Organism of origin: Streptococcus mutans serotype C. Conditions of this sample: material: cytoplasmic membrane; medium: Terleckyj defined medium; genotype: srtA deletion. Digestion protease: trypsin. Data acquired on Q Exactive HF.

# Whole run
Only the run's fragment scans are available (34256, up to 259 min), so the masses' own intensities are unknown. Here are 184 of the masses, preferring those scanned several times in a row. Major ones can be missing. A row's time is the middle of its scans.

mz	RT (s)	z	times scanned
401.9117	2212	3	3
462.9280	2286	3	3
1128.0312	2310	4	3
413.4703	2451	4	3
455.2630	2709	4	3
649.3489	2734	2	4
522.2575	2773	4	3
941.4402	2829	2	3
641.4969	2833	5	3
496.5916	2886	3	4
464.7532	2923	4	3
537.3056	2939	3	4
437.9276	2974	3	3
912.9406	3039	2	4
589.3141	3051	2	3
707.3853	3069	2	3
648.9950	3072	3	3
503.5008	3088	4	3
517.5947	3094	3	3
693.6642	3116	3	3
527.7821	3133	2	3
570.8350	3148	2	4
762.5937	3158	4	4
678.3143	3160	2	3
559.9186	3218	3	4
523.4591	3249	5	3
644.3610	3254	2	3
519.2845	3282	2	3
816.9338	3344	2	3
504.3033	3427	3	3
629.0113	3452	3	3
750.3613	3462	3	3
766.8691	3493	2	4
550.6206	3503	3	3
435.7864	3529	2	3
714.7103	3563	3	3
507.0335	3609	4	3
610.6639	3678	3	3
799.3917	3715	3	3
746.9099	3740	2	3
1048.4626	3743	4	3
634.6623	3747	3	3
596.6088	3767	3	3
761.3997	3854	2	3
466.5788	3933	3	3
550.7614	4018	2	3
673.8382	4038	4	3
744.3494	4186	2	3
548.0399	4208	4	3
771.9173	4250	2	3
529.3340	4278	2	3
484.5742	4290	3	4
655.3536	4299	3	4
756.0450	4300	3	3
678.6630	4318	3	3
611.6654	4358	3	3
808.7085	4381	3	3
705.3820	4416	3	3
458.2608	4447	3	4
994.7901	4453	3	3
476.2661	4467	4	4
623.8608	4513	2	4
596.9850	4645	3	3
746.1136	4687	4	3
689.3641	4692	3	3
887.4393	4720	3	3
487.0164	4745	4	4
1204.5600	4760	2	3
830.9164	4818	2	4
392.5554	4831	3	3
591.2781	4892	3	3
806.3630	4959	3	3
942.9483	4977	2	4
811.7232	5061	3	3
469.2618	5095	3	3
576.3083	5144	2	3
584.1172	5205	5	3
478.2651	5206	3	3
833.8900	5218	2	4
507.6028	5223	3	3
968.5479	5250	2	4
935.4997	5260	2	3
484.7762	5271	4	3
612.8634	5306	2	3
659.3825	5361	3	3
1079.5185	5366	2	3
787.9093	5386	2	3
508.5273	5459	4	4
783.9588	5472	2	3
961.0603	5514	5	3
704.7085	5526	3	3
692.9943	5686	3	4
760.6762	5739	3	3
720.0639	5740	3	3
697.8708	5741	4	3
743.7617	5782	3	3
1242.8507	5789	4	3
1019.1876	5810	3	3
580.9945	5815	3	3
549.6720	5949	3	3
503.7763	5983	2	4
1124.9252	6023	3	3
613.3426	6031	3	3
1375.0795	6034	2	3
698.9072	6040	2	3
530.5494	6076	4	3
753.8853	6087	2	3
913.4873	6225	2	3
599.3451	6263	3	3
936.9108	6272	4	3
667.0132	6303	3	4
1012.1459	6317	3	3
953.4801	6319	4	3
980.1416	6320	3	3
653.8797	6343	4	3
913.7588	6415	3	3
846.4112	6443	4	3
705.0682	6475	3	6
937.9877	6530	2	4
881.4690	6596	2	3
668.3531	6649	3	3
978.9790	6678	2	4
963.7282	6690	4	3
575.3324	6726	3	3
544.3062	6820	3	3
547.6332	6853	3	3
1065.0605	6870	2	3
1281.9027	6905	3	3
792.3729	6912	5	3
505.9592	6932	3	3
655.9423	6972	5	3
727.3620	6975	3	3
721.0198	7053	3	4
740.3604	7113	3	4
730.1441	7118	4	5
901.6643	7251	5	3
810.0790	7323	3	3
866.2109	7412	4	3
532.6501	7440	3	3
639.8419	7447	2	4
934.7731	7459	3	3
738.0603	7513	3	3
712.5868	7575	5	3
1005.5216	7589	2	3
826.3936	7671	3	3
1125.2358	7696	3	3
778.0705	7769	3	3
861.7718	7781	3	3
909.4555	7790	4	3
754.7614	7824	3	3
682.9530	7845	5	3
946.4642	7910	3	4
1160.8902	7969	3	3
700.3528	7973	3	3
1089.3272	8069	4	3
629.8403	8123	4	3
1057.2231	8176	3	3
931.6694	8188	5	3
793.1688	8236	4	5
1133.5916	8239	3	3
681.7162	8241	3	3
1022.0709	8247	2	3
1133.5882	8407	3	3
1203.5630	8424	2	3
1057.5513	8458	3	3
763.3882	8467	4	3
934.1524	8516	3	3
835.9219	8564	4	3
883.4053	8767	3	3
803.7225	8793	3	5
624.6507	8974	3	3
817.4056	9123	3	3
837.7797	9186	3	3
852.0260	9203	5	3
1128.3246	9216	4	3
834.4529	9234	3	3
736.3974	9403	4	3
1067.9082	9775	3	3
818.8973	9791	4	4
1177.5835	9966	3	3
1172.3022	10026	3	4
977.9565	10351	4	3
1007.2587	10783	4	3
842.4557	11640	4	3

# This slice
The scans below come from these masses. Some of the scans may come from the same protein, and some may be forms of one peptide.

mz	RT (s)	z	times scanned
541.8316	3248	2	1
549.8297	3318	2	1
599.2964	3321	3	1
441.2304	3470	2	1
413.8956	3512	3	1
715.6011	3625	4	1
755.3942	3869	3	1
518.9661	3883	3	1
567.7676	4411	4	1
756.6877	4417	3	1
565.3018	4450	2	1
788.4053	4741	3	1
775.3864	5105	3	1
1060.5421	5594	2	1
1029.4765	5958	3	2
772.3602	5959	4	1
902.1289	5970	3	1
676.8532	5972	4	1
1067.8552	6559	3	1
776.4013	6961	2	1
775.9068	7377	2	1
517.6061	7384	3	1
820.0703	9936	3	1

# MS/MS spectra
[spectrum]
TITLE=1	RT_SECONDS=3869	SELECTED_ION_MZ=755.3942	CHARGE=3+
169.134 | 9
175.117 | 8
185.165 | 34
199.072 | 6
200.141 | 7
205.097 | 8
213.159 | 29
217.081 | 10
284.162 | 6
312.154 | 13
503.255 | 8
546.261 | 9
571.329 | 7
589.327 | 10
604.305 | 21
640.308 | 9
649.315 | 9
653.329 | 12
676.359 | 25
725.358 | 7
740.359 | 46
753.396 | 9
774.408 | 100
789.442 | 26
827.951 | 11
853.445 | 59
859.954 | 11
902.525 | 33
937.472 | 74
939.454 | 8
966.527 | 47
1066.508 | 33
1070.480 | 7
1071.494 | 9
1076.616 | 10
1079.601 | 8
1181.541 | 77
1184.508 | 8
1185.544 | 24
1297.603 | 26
Fragment assignments:
653.329 y6
740.359 y7
853.445 y8
966.527 y9
1079.601 y10
859.954 y16²⁺
205.097 b2
546.261 b5
1185.544 b11
589.327 y6-CH4SO
676.359 y7-CH4SO
789.442 y8-CH4SO
902.525 y9-CH4SO
753.396 y14-NH3²⁺
725.358 b7-NH3
284.162 internal PVS
640.308 internal PVSNQN
Potential peptides: {"FGINNPVSNQNIILSSM[Oxidation]SGKK": "90%"}
Source protein: Transmembrane protein (SMU_2066c, Q8DRY9)

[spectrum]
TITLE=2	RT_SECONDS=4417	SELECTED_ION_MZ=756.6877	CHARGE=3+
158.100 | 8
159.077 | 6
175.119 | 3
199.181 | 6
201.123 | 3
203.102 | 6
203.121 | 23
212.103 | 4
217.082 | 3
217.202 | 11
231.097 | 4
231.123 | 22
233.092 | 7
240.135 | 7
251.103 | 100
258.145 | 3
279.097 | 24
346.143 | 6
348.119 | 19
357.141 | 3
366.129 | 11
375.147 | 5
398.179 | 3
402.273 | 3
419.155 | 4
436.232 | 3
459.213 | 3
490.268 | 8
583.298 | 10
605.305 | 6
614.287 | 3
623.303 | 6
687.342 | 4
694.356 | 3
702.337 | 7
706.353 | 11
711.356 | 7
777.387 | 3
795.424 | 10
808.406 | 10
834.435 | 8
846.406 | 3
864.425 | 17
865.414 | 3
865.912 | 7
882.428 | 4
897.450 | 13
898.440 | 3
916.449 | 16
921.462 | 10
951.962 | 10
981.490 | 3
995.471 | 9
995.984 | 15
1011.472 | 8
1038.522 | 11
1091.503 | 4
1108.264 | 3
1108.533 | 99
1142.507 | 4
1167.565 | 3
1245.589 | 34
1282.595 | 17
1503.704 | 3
Fragment assignments:
175.119 y1
436.232 y3
583.298 y4
711.356 y5
897.450 y6
1011.472 y7
1108.533 y8
1245.589 y9
623.303 y9²⁺
687.342 y10²⁺
808.406 y12²⁺
865.912 y13²⁺
916.449 y14²⁺
951.962 y15²⁺
995.471 y16²⁺
279.097 b2
366.129 b3
1091.503 y8-NH3
348.119 b3-H2O
419.155 b4-H2O
1142.507 b10-H2O
251.103 a2
159.077 internal SA
212.103 internal PN
217.082 internal TD
240.135 internal EK-H2O
258.145 internal EK
375.147 internal SATD
398.179 internal PNW
Potential peptides: {"DYSATDIEKHPNWQFFNR": "99%"}
Source protein: Transmembrane protein (SMU_2066c, Q8DRY9)

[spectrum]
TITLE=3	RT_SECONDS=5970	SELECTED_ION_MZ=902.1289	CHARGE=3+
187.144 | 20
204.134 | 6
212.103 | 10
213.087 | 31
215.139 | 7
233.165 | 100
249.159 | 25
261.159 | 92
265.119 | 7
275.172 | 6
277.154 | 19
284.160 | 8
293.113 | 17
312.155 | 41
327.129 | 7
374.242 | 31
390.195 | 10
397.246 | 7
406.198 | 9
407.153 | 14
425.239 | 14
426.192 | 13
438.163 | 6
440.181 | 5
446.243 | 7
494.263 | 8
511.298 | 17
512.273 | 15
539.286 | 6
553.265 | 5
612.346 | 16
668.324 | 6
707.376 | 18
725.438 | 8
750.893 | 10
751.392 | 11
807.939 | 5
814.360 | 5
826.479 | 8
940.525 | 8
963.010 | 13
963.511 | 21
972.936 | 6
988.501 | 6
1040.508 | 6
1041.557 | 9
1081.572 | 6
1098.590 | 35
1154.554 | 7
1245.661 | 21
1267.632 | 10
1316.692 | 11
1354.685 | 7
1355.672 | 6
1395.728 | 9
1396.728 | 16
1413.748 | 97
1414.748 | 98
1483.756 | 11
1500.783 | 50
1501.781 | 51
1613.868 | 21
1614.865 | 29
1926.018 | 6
Fragment assignments:
511.298 y4
612.346 y5
725.438 y6
826.479 y7
940.525 y8
1041.557 y9
1098.590 y10
1245.661 y11
1316.692 y12
1413.748 y13
707.376 y13²⁺
1500.783 y14
750.893 y14²⁺
1613.868 y15
963.010 y18²⁺
261.159 b2
374.242 b3
1081.572 y10-NH3
1395.728 y13-H2O
1396.728 y13-NH3
1483.756 y14-NH3
233.165 a2
187.144 internal TL-CO
212.103 internal NP
213.087 internal PD
215.139 internal TL
249.159 internal IY-CO
265.119 internal YE-CO
277.154 internal IY
293.113 internal YE
312.155 internal PDV
327.129 internal NPD
397.246 internal VLSP
406.198 internal IYE
407.153 internal YEN
425.239 internal PDVL
512.273 internal PDVLS
751.392 y14²⁺ isotope
963.511 y18²⁺ isotope
1414.748 y13 isotope
1501.781 y14 isotope
1614.865 y15 isotope
Potential peptides: {"FIIYENPDVLSPAFGTNTLTHNIK": "90%"}
Source protein: Transmembrane protein (SMU_2066c, Q8DRY9)

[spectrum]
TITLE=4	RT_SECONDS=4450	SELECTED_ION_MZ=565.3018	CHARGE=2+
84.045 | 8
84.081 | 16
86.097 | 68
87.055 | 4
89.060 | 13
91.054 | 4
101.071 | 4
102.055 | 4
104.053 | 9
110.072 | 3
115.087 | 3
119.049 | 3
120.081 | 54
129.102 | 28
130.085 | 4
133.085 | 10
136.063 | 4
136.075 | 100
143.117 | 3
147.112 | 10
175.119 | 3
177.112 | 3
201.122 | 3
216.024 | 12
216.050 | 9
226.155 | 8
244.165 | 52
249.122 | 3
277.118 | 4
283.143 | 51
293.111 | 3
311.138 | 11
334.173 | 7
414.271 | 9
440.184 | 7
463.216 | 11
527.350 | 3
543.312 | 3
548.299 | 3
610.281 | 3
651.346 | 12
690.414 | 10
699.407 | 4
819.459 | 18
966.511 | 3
Fragment assignments:
147.112 y1
244.165 y2
414.271 y4
527.350 y5
690.414 y6
819.459 y7
311.138 b2
440.184 b3
129.102 y1-H2O
130.085 y1-NH3
226.155 y2-H2O
283.143 a2
249.122 internal FE-CO
277.118 internal FE
293.111 internal EY
334.173 internal YIG
463.216 internal EYIG
84.045 imm. E-H2O
84.081 imm. K-NH3
86.097 imm. L/I
102.055 imm. E
120.081 imm. F
136.075 imm. Y
Potential peptides: {"YFEYIGIPK": "99%"}
Source protein: Transmembrane protein (SMU_2066c, Q8DRY9)

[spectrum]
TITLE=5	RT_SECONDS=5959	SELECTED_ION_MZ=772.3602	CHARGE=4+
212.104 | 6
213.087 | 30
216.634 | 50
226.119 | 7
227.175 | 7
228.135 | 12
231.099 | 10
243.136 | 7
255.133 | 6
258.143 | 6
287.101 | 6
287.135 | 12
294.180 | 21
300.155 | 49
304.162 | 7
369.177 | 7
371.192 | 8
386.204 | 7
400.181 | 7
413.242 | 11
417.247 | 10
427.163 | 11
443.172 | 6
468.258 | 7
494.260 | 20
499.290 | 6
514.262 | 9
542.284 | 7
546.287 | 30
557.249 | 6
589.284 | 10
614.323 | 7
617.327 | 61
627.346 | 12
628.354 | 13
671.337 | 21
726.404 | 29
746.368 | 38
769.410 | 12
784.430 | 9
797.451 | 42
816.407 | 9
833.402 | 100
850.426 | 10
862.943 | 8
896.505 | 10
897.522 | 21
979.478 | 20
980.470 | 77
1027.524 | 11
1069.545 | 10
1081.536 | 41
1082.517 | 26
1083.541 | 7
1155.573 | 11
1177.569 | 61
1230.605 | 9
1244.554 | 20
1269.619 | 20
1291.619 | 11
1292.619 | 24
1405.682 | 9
Fragment assignments:
304.162 y2
417.247 y3
546.287 y4
617.327 y5
746.368 y6
833.402 y7
980.470 y8
300.155 b3
413.242 b4
542.284 b5
769.410 b7
1269.619 b11
287.135 y2-NH3
212.104 internal NP
213.087 internal PD
227.175 internal LL
228.135 internal QV
231.099 internal TE
243.136 internal LE
258.143 internal KE
371.192 internal LEQ
Potential peptides: {"DALLEQVKEENPDMTEYTFSEAELER": "99%"}
Source protein: lipoate--protein ligase (IGS65_008310, A0AAX1K295)

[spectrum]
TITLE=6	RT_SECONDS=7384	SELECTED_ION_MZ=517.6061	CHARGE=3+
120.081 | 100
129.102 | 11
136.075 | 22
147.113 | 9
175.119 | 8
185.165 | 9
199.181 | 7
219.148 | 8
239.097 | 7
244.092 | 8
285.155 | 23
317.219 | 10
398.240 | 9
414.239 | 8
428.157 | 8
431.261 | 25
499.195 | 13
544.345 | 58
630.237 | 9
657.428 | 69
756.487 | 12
Fragment assignments:
147.113 y1
317.219 y3
431.261 y4
544.345 y5
657.428 y6
129.102 y1-H2O
414.239 y4-NH3
630.237 b6-H2O
244.092 internal DGA
285.155 internal LNG
398.240 internal ILNG
120.081 imm. F
Potential peptides: {"MSWDGAFVILNGLK": "90%"}
Source protein: Eep protein-like protein (SMU_1784c, Q8DSJ8)

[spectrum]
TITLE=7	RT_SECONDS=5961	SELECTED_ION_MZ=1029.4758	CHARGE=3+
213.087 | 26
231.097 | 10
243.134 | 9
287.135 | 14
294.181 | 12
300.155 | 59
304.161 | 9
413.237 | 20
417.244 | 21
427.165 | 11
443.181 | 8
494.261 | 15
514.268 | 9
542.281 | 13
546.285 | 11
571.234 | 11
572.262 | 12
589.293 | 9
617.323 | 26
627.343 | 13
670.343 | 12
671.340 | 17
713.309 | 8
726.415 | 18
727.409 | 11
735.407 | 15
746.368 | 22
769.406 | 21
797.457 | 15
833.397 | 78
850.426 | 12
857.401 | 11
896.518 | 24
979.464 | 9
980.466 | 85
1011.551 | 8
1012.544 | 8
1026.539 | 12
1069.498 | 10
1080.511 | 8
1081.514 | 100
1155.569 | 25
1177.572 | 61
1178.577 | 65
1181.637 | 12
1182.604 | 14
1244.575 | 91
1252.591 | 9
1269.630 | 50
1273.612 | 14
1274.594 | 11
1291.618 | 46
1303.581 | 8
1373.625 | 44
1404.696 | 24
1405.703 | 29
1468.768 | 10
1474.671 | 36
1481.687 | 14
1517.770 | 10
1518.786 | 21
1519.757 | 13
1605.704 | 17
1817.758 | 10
Same neutral mass as scan 5, in a different charge state and at about the same time. Shared peaks include scan 5's b11, y2, y3, y4, y5, y6, y7 and y8.
Fragment assignments:
304.161 y2
417.244 y3
546.285 y4
617.323 y5
746.368 y6
833.397 y7
980.466 y8
1081.514 y9
1244.575 y10
1373.625 y11
1474.671 y12
1605.704 y13
300.155 b3
413.237 b4
542.281 b5
670.343 b6
769.406 b7
1026.539 b9
1269.630 b11
857.401 b15²⁺
287.135 y2-NH3
1252.591 b11-NH3
213.087 internal PD
231.097 internal TE
243.134 internal LE
Potential peptides: {"DALLEQVKEENPDMTEYTFSEAELER": "99%"}
Source protein: lipoate--protein ligase (IGS65_008310, A0AAX1K295)

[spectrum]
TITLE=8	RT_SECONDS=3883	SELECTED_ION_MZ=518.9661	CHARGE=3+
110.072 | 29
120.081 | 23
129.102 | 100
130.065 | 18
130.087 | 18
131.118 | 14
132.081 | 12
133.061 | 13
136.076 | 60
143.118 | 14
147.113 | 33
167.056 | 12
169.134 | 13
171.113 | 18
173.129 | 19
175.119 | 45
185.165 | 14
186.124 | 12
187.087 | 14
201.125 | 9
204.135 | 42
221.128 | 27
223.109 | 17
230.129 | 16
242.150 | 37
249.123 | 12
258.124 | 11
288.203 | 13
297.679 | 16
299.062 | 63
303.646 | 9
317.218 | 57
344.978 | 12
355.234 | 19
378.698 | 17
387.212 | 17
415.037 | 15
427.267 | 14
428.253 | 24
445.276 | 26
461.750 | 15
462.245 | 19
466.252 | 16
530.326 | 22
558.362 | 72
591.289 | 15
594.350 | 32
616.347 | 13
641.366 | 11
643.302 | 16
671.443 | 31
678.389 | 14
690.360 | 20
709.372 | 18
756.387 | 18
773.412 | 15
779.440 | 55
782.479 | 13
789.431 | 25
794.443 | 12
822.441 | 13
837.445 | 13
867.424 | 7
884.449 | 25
Fragment assignments:
147.113 y1
204.135 y2
317.218 y3
445.276 y4
558.362 y5
671.443 y6
171.113 b2
641.366 b6
756.387 b7
378.698 b7²⁺
884.449 b8
129.102 y1-H2O
130.087 y1-NH3
186.124 y2-H2O
427.267 y4-H2O
428.253 y4-NH3
782.479 y7-NH3
867.424 b8-NH3
143.118 a2
355.234 internal QIL
Potential peptides: {"LGLKN[Deamidated]NDQILQIGK": "55%", "LGLKNN[Deamidated]DQILQIGK": "45%"}
Source protein: Eep protein-like protein (SMU_1784c, Q8DSJ8)

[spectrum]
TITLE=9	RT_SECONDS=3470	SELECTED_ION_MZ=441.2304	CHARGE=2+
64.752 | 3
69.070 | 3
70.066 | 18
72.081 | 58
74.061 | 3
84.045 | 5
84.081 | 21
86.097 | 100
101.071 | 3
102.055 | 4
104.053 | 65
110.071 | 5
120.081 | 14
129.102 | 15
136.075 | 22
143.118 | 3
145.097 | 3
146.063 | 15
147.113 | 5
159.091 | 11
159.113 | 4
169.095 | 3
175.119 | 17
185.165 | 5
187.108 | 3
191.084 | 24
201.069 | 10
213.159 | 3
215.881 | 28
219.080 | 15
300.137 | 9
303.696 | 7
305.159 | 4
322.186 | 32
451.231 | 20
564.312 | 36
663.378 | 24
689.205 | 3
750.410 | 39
Fragment assignments:
175.119 y1
322.186 y2
451.231 y3
564.312 y4
663.378 y5
750.410 y6
219.080 b2
305.159 y2-NH3
201.069 b2-H2O
300.137 b3-H2O
191.084 a2
159.113 internal SV-CO
169.095 internal SV-H2O
185.165 internal VL-CO
187.108 internal SV
213.159 internal VL
72.081 imm. V
84.045 imm. E-H2O
86.097 imm. L/I
102.055 imm. E
104.053 imm. M
120.081 imm. F
Potential peptides: {"MSVLEFR": "99%"}
Source protein: lipoate--protein ligase (IGS65_008310, A0AAX1K295)

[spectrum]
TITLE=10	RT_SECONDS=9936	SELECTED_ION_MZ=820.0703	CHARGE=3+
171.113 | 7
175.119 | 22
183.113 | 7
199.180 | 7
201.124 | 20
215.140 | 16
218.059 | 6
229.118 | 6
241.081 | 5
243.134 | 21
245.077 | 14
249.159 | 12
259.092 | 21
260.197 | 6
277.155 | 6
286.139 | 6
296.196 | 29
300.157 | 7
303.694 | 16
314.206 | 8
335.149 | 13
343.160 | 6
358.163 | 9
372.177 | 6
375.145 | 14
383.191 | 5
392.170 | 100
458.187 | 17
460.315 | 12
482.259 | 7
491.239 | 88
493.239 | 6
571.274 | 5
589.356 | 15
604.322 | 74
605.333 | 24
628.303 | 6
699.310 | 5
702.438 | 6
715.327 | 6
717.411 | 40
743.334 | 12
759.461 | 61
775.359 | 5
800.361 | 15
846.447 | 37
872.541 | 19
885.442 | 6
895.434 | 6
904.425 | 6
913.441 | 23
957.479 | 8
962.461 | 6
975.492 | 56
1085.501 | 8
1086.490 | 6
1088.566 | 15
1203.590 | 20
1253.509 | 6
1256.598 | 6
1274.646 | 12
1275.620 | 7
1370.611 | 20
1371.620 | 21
Fragment assignments:
175.119 y1
335.149 y2
392.170 y3
491.239 y4
604.322 y5
717.411 y6
846.447 y7
975.492 y8
1088.566 y9
1203.590 y10
1274.646 y11
277.155 b2
743.334 b6
800.361 b7
913.441 b8
1085.501 b10
1370.611 b13
375.145 y3-NH3
957.479 y8-H2O
895.434 b8-H2O
249.159 a2
171.113 internal GI
201.124 internal DI-CO
215.140 internal IE-CO
218.059 internal GC[Carbamidomethyl]
229.118 internal DI
241.081 internal EE-H2O
243.134 internal IE
259.092 internal EE
286.139 internal IGD
300.157 internal ADI
343.160 internal GIGD
358.163 internal DIE
372.177 internal IEE
1371.620 b13 isotope
Potential peptides: {"IYGDFFGIGDVADIEELLVGC[Carbamidomethyl]R": "99%"}
Source protein: lipoate--protein ligase (IGS65_008310, A0AAX1K295)

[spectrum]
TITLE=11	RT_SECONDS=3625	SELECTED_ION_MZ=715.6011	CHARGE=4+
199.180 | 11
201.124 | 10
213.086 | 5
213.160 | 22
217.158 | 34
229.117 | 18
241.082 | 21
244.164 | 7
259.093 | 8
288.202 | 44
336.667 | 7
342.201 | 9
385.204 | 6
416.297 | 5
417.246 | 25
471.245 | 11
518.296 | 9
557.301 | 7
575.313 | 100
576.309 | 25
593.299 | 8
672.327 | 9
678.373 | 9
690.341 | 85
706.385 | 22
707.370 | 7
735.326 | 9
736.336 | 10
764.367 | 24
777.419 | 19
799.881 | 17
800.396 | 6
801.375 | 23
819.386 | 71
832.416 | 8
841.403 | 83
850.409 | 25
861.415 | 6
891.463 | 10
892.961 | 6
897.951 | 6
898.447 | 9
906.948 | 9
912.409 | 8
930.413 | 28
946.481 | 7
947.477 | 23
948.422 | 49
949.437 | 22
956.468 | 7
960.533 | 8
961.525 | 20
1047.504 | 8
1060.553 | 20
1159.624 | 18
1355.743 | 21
Fragment assignments:
288.202 y2
417.246 y3
518.296 y4
575.313 y5
690.341 y6
819.386 y7
948.422 y8
1047.504 y9
213.160 b2
342.201 b3
471.245 b4
764.367 b13²⁺
799.881 b14²⁺
850.409 b15²⁺
906.948 b16²⁺
557.301 y5-H2O
672.327 y6-H2O
336.667 y6-H2O²⁺
801.375 y7-H2O
930.413 y8-H2O
946.481 b8-H2O
947.477 b8-NH3
841.403 b15-H2O²⁺
897.951 b16-H2O²⁺
898.447 b16-NH3²⁺
201.124 internal VE-CO
229.117 internal VE
241.082 internal EE-H2O
259.093 internal EE
Potential peptides: {"VLEETKTYPVDHDATIVEEDGTEIR": "99%"}
Source protein: Eep protein-like protein (SMU_1784c, Q8DSJ8)

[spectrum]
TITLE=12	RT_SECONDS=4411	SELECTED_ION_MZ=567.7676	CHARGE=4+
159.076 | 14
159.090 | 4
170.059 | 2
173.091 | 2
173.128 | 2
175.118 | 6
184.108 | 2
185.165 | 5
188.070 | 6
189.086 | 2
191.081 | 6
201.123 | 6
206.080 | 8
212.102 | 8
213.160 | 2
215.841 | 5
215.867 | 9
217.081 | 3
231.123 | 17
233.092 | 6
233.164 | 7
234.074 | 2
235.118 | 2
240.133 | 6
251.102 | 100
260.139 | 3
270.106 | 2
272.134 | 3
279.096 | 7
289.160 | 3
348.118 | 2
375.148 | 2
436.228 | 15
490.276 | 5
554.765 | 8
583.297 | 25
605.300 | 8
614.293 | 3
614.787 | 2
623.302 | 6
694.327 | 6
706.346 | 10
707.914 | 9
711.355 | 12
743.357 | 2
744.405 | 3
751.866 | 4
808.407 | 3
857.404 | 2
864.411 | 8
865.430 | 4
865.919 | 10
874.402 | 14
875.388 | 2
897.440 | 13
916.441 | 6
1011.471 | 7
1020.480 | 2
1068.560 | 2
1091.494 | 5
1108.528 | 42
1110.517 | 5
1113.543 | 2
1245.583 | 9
The same neutral mass as scan 2, at another charge and at about the same time. Shared peaks include that scan's y6, y7, y8, y9, y9²⁺, y12²⁺, y13²⁺ and y14²⁺.
Fragment assignments:
175.118 y1
289.160 y2
436.228 y3
583.297 y4
711.355 y5
897.440 y6
1011.471 y7
1108.528 y8
554.765 y8²⁺
1245.583 y9
623.302 y9²⁺
751.866 y11²⁺
808.407 y12²⁺
865.919 y13²⁺
916.441 y14²⁺
279.096 b2
272.134 y2-NH3
694.327 y5-NH3
1091.494 y8-NH3
614.787 y9-NH3²⁺
743.357 y11-NH3²⁺
857.404 y13-NH3²⁺
348.118 b3-H2O
251.102 a2
159.076 internal SA
173.091 internal AT
184.108 internal PN-CO
189.086 internal TD-CO
212.102 internal PN
217.081 internal TD
235.118 internal HP
375.148 internal SATD
159.090 imm. W
Potential peptides: {"DYSATDIEKHPNWQFFNR": "99%"}
Source protein: Transmembrane protein (SMU_2066c, Q8DRY9)

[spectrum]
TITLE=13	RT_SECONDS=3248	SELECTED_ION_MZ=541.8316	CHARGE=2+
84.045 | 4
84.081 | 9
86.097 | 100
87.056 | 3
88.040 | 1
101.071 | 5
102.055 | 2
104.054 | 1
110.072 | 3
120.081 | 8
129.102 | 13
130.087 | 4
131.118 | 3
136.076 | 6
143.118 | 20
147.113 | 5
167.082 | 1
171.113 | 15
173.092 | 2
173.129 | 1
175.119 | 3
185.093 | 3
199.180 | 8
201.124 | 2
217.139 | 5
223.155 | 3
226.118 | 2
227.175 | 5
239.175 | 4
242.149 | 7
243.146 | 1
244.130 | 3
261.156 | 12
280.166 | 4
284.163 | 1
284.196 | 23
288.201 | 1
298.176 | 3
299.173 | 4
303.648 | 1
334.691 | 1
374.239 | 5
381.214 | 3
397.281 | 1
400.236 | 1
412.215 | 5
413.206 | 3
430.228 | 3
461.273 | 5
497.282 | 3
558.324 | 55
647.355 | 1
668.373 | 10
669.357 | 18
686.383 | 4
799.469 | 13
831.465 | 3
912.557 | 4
Fragment assignments:
147.113 y1
261.156 y2
374.239 y3
461.273 y4
558.324 y5
686.383 y6
799.469 y7
400.236 y7²⁺
912.557 y8
171.113 b2
284.196 b3
397.281 b4
129.102 y1-H2O
130.087 y1-NH3
243.146 y2-H2O
244.130 y2-NH3
668.373 y6-H2O
669.357 y6-NH3
334.691 y6-H2O²⁺
143.118 a2
167.082 internal PS-H2O
173.129 internal SL-CO
185.093 internal PS
199.180 internal LI-CO
201.124 internal SL
226.118 internal QP
227.175 internal LI
242.149 internal LQ
280.166 internal PSL-H2O
298.176 internal PSL
84.045 imm. Q-NH3
84.081 imm. K-NH3
86.097 imm. L/I
87.056 imm. N
101.071 imm. Q
Potential peptides: {"GLILQPSLNK": "99%"}
Source protein: Eep protein-like protein (SMU_1784c, Q8DSJ8)

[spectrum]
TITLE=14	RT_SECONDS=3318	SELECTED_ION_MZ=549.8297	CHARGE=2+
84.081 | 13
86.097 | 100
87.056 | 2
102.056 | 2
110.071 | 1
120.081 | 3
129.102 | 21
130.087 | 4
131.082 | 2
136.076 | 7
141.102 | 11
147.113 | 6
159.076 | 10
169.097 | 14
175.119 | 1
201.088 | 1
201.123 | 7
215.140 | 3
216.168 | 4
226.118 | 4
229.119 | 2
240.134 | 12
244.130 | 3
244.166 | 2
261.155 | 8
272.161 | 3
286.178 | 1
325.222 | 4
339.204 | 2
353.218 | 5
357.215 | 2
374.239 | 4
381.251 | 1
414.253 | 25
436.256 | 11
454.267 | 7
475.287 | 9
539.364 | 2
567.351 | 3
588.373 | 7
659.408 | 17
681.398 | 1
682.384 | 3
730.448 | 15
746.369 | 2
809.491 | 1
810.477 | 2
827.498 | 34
Fragment assignments:
147.113 y1
261.155 y2
374.239 y3
475.287 y4
588.373 y5
659.408 y6
730.448 y7
827.498 y8
414.253 y8²⁺
159.076 b2
272.161 b3
129.102 y1-H2O
130.087 y1-NH3
244.130 y2-NH3
357.215 y3-NH3
286.178 y5-NH3²⁺
809.491 y8-H2O
810.477 y8-NH3
131.082 a2
244.166 a3
141.102 internal PA-CO
169.097 internal PA
215.140 internal LT
240.134 internal PAA
339.204 internal GIPA
353.218 internal IPAA
454.267 internal PAALT
567.351 internal PAALTL
84.081 imm. K-NH3
86.097 imm. L/I
87.056 imm. N
Potential peptides: {"TGIPAALTLNK": "99%"}
Source protein: Eep protein-like protein (SMU_1784c, Q8DSJ8)

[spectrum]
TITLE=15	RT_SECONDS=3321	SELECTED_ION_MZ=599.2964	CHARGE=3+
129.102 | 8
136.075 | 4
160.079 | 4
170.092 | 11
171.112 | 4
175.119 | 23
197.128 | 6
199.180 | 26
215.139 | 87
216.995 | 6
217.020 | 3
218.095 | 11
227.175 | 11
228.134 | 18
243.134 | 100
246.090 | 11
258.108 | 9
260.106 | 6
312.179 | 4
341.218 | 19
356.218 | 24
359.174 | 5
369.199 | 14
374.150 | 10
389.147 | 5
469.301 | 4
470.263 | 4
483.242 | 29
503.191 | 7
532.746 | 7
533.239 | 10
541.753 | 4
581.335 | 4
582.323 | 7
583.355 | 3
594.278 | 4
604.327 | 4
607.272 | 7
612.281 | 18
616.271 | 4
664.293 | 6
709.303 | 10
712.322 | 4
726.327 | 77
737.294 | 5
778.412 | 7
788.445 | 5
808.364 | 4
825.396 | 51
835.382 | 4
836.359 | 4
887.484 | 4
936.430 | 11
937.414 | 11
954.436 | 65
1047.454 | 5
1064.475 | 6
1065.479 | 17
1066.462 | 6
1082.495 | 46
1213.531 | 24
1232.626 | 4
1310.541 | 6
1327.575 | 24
Fragment assignments:
175.119 y1
312.179 y2
369.199 y3
483.242 y4
612.281 y5
726.327 y6
825.396 y7
954.436 y8
1082.495 y9
541.753 y9²⁺
1213.531 y10
607.272 y10²⁺
1327.575 y11
664.293 y11²⁺
243.134 b2
356.218 b3
469.301 b4
594.278 y5-H2O
709.303 y6-NH3
808.364 y7-NH3
936.430 y8-H2O
937.414 y8-NH3
1065.479 y9-NH3
532.746 y9-H2O²⁺
533.239 y9-NH3²⁺
1310.541 y11-NH3
712.322 y12-NH3²⁺
215.139 a2
199.180 internal LI-CO
218.095 internal NM-CO
227.175 internal LI
228.134 internal IN
246.090 internal NM
258.108 internal QE
260.106 internal MQ
341.218 internal LIN
359.174 internal INM
374.150 internal NMQ
389.147 internal MQE
470.263 internal ELIN
503.191 internal NMQE
Potential peptides: {"IELINMQEVNENGHR": "99%"}
Source protein: Transmembrane protein (SMU_2066c, Q8DRY9)

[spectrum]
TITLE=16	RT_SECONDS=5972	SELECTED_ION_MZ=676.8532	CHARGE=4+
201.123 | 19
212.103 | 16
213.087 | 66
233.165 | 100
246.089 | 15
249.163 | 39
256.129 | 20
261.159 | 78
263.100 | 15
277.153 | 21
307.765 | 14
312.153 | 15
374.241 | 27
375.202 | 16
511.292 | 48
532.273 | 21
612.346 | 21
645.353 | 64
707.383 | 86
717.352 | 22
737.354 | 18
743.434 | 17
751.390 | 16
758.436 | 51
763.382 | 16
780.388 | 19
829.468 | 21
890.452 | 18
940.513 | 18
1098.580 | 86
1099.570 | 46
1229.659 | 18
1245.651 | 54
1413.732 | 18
The same neutral mass as scan 3, in a different charge state and at about the same time. Recurring here: scan 3's b3, y4, y5, y8, y10, y11, y13 and y13²⁺.
Fragment assignments:
511.292 y4
612.346 y5
940.513 y8
1098.580 y10
1245.651 y11
1413.732 y13
707.383 y13²⁺
261.159 b2
374.241 b3
780.388 b6
233.165 a2
201.123 internal LS
212.103 internal NP
213.087 internal PD
256.129 internal SPA
277.153 internal IY
312.153 internal PDV
Potential peptides: {"FIIYENPDVLSPAFGTNTLTHNIK": "90%"}
Source protein: Transmembrane protein (SMU_2066c, Q8DRY9)

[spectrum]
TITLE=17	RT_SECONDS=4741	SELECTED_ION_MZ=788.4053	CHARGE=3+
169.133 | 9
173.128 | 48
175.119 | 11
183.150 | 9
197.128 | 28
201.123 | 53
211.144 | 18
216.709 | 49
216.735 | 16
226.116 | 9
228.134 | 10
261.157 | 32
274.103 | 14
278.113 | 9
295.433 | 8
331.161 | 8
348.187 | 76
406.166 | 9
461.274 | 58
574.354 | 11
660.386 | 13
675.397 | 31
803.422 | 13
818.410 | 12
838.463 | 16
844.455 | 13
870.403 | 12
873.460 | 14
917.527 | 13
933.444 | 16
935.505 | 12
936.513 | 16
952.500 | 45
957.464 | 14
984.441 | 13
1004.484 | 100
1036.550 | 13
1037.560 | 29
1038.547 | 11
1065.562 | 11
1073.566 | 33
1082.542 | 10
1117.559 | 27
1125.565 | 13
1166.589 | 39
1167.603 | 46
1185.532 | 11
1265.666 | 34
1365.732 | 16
Fragment assignments:
261.157 y2
348.187 y3
461.274 y4
574.354 y5
675.397 y6
838.463 y7
952.500 y8
1125.565 y21²⁺
201.123 b2
331.161 y3-NH3
173.128 a2
228.134 internal GAV
Potential peptides: {"LSGGGAVYHDLNNLNYTIISNK": "90%"}
Source protein: lipoate--protein ligase (IGS65_008310, A0AAX1K295)

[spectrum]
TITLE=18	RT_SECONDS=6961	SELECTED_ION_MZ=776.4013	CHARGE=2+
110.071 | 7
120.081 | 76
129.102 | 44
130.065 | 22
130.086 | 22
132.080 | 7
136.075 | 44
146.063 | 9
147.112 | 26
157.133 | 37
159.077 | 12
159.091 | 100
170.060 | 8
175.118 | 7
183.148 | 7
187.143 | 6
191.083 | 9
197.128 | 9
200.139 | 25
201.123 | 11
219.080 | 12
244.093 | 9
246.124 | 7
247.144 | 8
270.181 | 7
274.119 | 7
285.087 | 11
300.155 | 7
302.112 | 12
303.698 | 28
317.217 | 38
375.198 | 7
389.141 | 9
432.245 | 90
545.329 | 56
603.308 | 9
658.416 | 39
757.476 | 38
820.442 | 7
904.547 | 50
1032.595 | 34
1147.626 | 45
Relative to scan 6, the neutral mass is about 0.99 Da heavier. Recurring here: scan 6's y1 and y3. Moved by the same mass: scan 6's y4 to 432.245, y5 to 545.329, y6 to 658.416.
Fragment assignments:
147.112 y1
317.217 y3
432.245 y4
545.329 y5
658.416 y6
757.476 y7
904.547 y8
1032.595 y10
1147.626 y11
219.080 b2
129.102 y1-H2O
130.086 y1-NH3
191.083 a2
244.093 internal DGA
246.124 internal SW-CO
247.144 internal FV
274.119 internal SW
302.112 internal WD
375.198 internal GAFV
389.141 internal SWD
120.081 imm. F
159.091 imm. W
Potential peptides: {"MSWDGAFVILN[Deamidated]GLK": "99%"}
Source protein: Eep protein-like protein (SMU_1784c, Q8DSJ8)

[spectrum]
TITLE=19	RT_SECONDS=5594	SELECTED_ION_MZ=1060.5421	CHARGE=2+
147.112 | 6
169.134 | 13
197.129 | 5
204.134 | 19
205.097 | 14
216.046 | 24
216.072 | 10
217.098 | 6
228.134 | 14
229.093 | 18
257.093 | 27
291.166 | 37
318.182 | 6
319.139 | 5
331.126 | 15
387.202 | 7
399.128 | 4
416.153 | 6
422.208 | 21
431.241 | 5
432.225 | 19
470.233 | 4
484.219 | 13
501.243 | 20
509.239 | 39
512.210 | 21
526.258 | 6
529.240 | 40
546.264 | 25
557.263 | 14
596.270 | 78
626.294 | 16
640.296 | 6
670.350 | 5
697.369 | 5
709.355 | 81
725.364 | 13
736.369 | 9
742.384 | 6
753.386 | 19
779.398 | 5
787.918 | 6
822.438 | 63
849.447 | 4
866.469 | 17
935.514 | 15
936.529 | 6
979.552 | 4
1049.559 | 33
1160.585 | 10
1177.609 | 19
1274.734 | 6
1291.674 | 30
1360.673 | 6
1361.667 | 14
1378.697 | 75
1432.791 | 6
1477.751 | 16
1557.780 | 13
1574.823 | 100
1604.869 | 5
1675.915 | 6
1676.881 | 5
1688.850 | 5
Against scan 1, this peptide measures about 144.09 Da lighter. Shared peaks include scan 1's b2 and b5. Moved by the same mass: that scan's y6 to 509.239 (y5 here), y7 to 596.270 (y6 here), y8 to 709.355 (y7 here), y9 to 822.438 (y8 here), y10 to 935.514 (y9 here).
Fragment assignments:
147.112 y1
204.134 y2
291.166 y3
422.208 y4
509.239 y5
596.270 y6
709.355 y7
822.438 y8
935.514 y9
1049.559 y10
1177.609 y11
1291.674 y12
1378.697 y13
1477.751 y14
1574.823 y15
787.918 y15²⁺
1688.850 y16
205.097 b2
318.182 b3
432.225 b4
546.264 b5
742.384 b7
1160.585 y11-NH3
1360.673 y13-H2O
1361.667 y13-NH3
1557.780 y15-NH3
779.398 y15-NH3²⁺
529.240 b5-NH3
626.294 b6-NH3
725.364 b7-NH3
169.134 internal PV-CO
197.129 internal PV
228.134 internal IN
229.093 internal NN
470.233 internal NQNI
526.258 internal PVSNQ
Potential peptides: {"FGINNPVSNQNIILSSMSGK": "99%"}
Source protein: Transmembrane protein (SMU_2066c, Q8DRY9)

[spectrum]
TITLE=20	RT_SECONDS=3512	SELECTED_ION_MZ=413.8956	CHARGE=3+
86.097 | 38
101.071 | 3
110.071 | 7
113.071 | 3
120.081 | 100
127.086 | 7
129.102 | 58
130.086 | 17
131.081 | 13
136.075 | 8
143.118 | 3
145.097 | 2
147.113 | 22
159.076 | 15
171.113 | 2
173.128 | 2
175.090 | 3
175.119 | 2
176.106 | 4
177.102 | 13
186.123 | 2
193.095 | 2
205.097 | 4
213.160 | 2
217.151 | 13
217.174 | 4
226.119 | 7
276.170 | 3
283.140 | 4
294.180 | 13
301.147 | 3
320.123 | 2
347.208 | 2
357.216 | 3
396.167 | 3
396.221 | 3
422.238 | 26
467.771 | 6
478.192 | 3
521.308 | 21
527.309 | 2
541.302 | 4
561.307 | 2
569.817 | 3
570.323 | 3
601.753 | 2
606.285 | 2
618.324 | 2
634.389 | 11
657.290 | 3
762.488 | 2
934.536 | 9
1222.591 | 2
Fragment assignments:
147.113 y1
294.180 y2
422.238 y4
521.308 y5
634.389 y6
762.488 y7
934.536 y9
467.771 y9²⁺
541.302 y10²⁺
569.817 y11²⁺
159.076 b2
478.192 b5
606.285 b6
129.102 y1-H2O
130.086 y1-NH3
276.170 y2-H2O
347.208 y3-H2O
561.307 y11-NH3²⁺
131.081 a2
177.102 internal GF-CO
205.097 internal GF
213.160 internal IV
301.147 internal GDK
320.123 internal FGD
86.097 imm. L/I
120.081 imm. F
570.323 y11²⁺ isotope
Potential peptides: {"TGFGDKIVGAFK": "99%"}
Source protein: Eep protein-like protein (SMU_1784c, Q8DSJ8)

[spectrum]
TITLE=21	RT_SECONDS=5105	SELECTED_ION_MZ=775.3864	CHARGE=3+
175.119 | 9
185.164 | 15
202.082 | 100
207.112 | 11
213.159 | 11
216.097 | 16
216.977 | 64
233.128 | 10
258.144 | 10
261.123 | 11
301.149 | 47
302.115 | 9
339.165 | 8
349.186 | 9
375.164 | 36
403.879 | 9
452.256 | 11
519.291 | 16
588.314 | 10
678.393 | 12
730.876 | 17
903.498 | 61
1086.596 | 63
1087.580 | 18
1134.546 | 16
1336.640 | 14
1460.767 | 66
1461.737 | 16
Fragment assignments:
1086.596 y10
1460.767 y13
730.876 y13²⁺
202.082 b2
301.149 b3
233.128 internal PY-CO
261.123 internal PY
375.164 internal PYN
Potential peptides: {"SNVMMTSIPYNPGWTVKVDGK": "60%"}
Source protein: Transmembrane protein (SMU_2066c, Q8DRY9), if the peptide is right

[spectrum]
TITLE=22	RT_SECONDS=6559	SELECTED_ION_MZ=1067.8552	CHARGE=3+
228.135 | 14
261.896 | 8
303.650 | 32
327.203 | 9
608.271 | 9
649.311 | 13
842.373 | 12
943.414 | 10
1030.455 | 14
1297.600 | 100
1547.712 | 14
Fragment assignments:
608.271 y5
842.373 y7
943.414 y8
1030.455 y9
1297.600 y12
649.311 y12²⁺
1547.712 y14
Potential peptides: {"VGSSFLYSKNDPFLVSYPGLSTFSSNMEK": "60%"}
Source protein: Transmembrane protein (SMU_2066c, Q8DRY9), if the peptide is right

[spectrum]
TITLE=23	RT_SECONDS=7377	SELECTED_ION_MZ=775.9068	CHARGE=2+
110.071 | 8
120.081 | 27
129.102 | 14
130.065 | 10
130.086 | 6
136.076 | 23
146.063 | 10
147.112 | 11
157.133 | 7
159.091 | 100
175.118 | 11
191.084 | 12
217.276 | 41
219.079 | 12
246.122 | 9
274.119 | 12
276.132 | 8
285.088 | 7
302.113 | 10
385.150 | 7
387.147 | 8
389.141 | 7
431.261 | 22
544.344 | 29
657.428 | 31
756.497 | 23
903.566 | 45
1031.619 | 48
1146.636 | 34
The same neutral mass as scan 6, in a different charge state and at about the same time. The peaks in common include scan 6's y1, y4, y5 and y6.
Fragment assignments:
147.112 y1
431.261 y4
544.344 y5
657.428 y6
756.497 y7
903.566 y8
1031.619 y10
219.079 b2
129.102 y1-H2O
130.086 y1-NH3
387.147 b3-H2O
191.084 a2
246.122 internal SW-CO
274.119 internal SW
276.132 internal GAF
302.113 internal WD
120.081 imm. F
159.091 imm. W
Potential peptides: {"MSWDGAFVILNGLK": "99%"}
Source protein: Eep protein-like protein (SMU_1784c, Q8DSJ8)

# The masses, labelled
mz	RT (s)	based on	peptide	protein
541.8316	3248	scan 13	GLILQPSLNK	Eep protein-like protein (Q8DSJ8)
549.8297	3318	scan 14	TGIPAALTLNK	Eep protein-like protein (Q8DSJ8)
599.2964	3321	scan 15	IELINMQEVNENGHR	Transmembrane protein (Q8DRY9)
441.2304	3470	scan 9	MSVLEFR	lipoate--protein ligase (A0AAX1K295)
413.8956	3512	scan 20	TGFGDKIVGAFK	Eep protein-like protein (Q8DSJ8)
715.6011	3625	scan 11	VLEETKTYPVDHDATIVEEDGTEIR	Eep protein-like protein (Q8DSJ8)
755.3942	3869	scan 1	FGINNPVSNQNIILSSM[Oxidation]SGKK	Transmembrane protein (Q8DRY9)
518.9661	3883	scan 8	LGLKN[Deamidated]NDQILQIGK (site uncertain)	Eep protein-like protein (Q8DSJ8)
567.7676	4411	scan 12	DYSATDIEKHPNWQFFNR	Transmembrane protein (Q8DRY9)
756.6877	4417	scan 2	DYSATDIEKHPNWQFFNR	Transmembrane protein (Q8DRY9)
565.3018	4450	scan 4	YFEYIGIPK	Transmembrane protein (Q8DRY9)
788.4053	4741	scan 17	LSGGGAVYHDLNNLNYTIISNK	lipoate--protein ligase (A0AAX1K295)
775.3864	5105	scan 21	SNVMMTSIPYNPGWTVKVDGK (uncertain)	Transmembrane protein (Q8DRY9), if the peptide is right
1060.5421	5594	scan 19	FGINNPVSNQNIILSSMSGK	Transmembrane protein (Q8DRY9)
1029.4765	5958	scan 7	DALLEQVKEENPDMTEYTFSEAELER	lipoate--protein ligase (A0AAX1K295)
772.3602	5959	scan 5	DALLEQVKEENPDMTEYTFSEAELER	lipoate--protein ligase (A0AAX1K295)
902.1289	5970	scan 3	FIIYENPDVLSPAFGTNTLTHNIK	Transmembrane protein (Q8DRY9)
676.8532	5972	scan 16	FIIYENPDVLSPAFGTNTLTHNIK	Transmembrane protein (Q8DRY9)
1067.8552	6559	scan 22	VGSSFLYSKNDPFLVSYPGLSTFSSNMEK (uncertain)	Transmembrane protein (Q8DRY9), if the peptide is right
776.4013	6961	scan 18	MSWDGAFVILN[Deamidated]GLK	Eep protein-like protein (Q8DSJ8)
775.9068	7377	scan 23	MSWDGAFVILNGLK	Eep protein-like protein (Q8DSJ8)
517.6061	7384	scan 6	MSWDGAFVILNGLK	Eep protein-like protein (Q8DSJ8)
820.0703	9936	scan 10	IYGDFFGIGDVADIEELLVGC[Carbamidomethyl]R	lipoate--protein ligase (A0AAX1K295)

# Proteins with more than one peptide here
- Scans 1, 2, 3, 4, 12, 15, 16 and 19: 6 peptides of Transmembrane protein (SMU_2066c, Q8DRY9). These scans cover residues 653-670, 690-734 and 737-760 of its 974 residues. Scans 21 and 22 may belong here too.
- Scans 5, 7, 9, 10 and 17: 4 peptides of lipoate--protein ligase (IGS65_008310, A0AAX1K295). These scans cover residues 69-90, 192-224 and 275-296 of its 329 residues.
- Scans 6, 8, 11, 13, 14, 18, 20 and 23: 6 peptides of Eep protein-like protein (SMU_1784c, Q8DSJ8). These scans cover residues 80-90, 128-152, 216-229 and 289-324 of its 419 residues.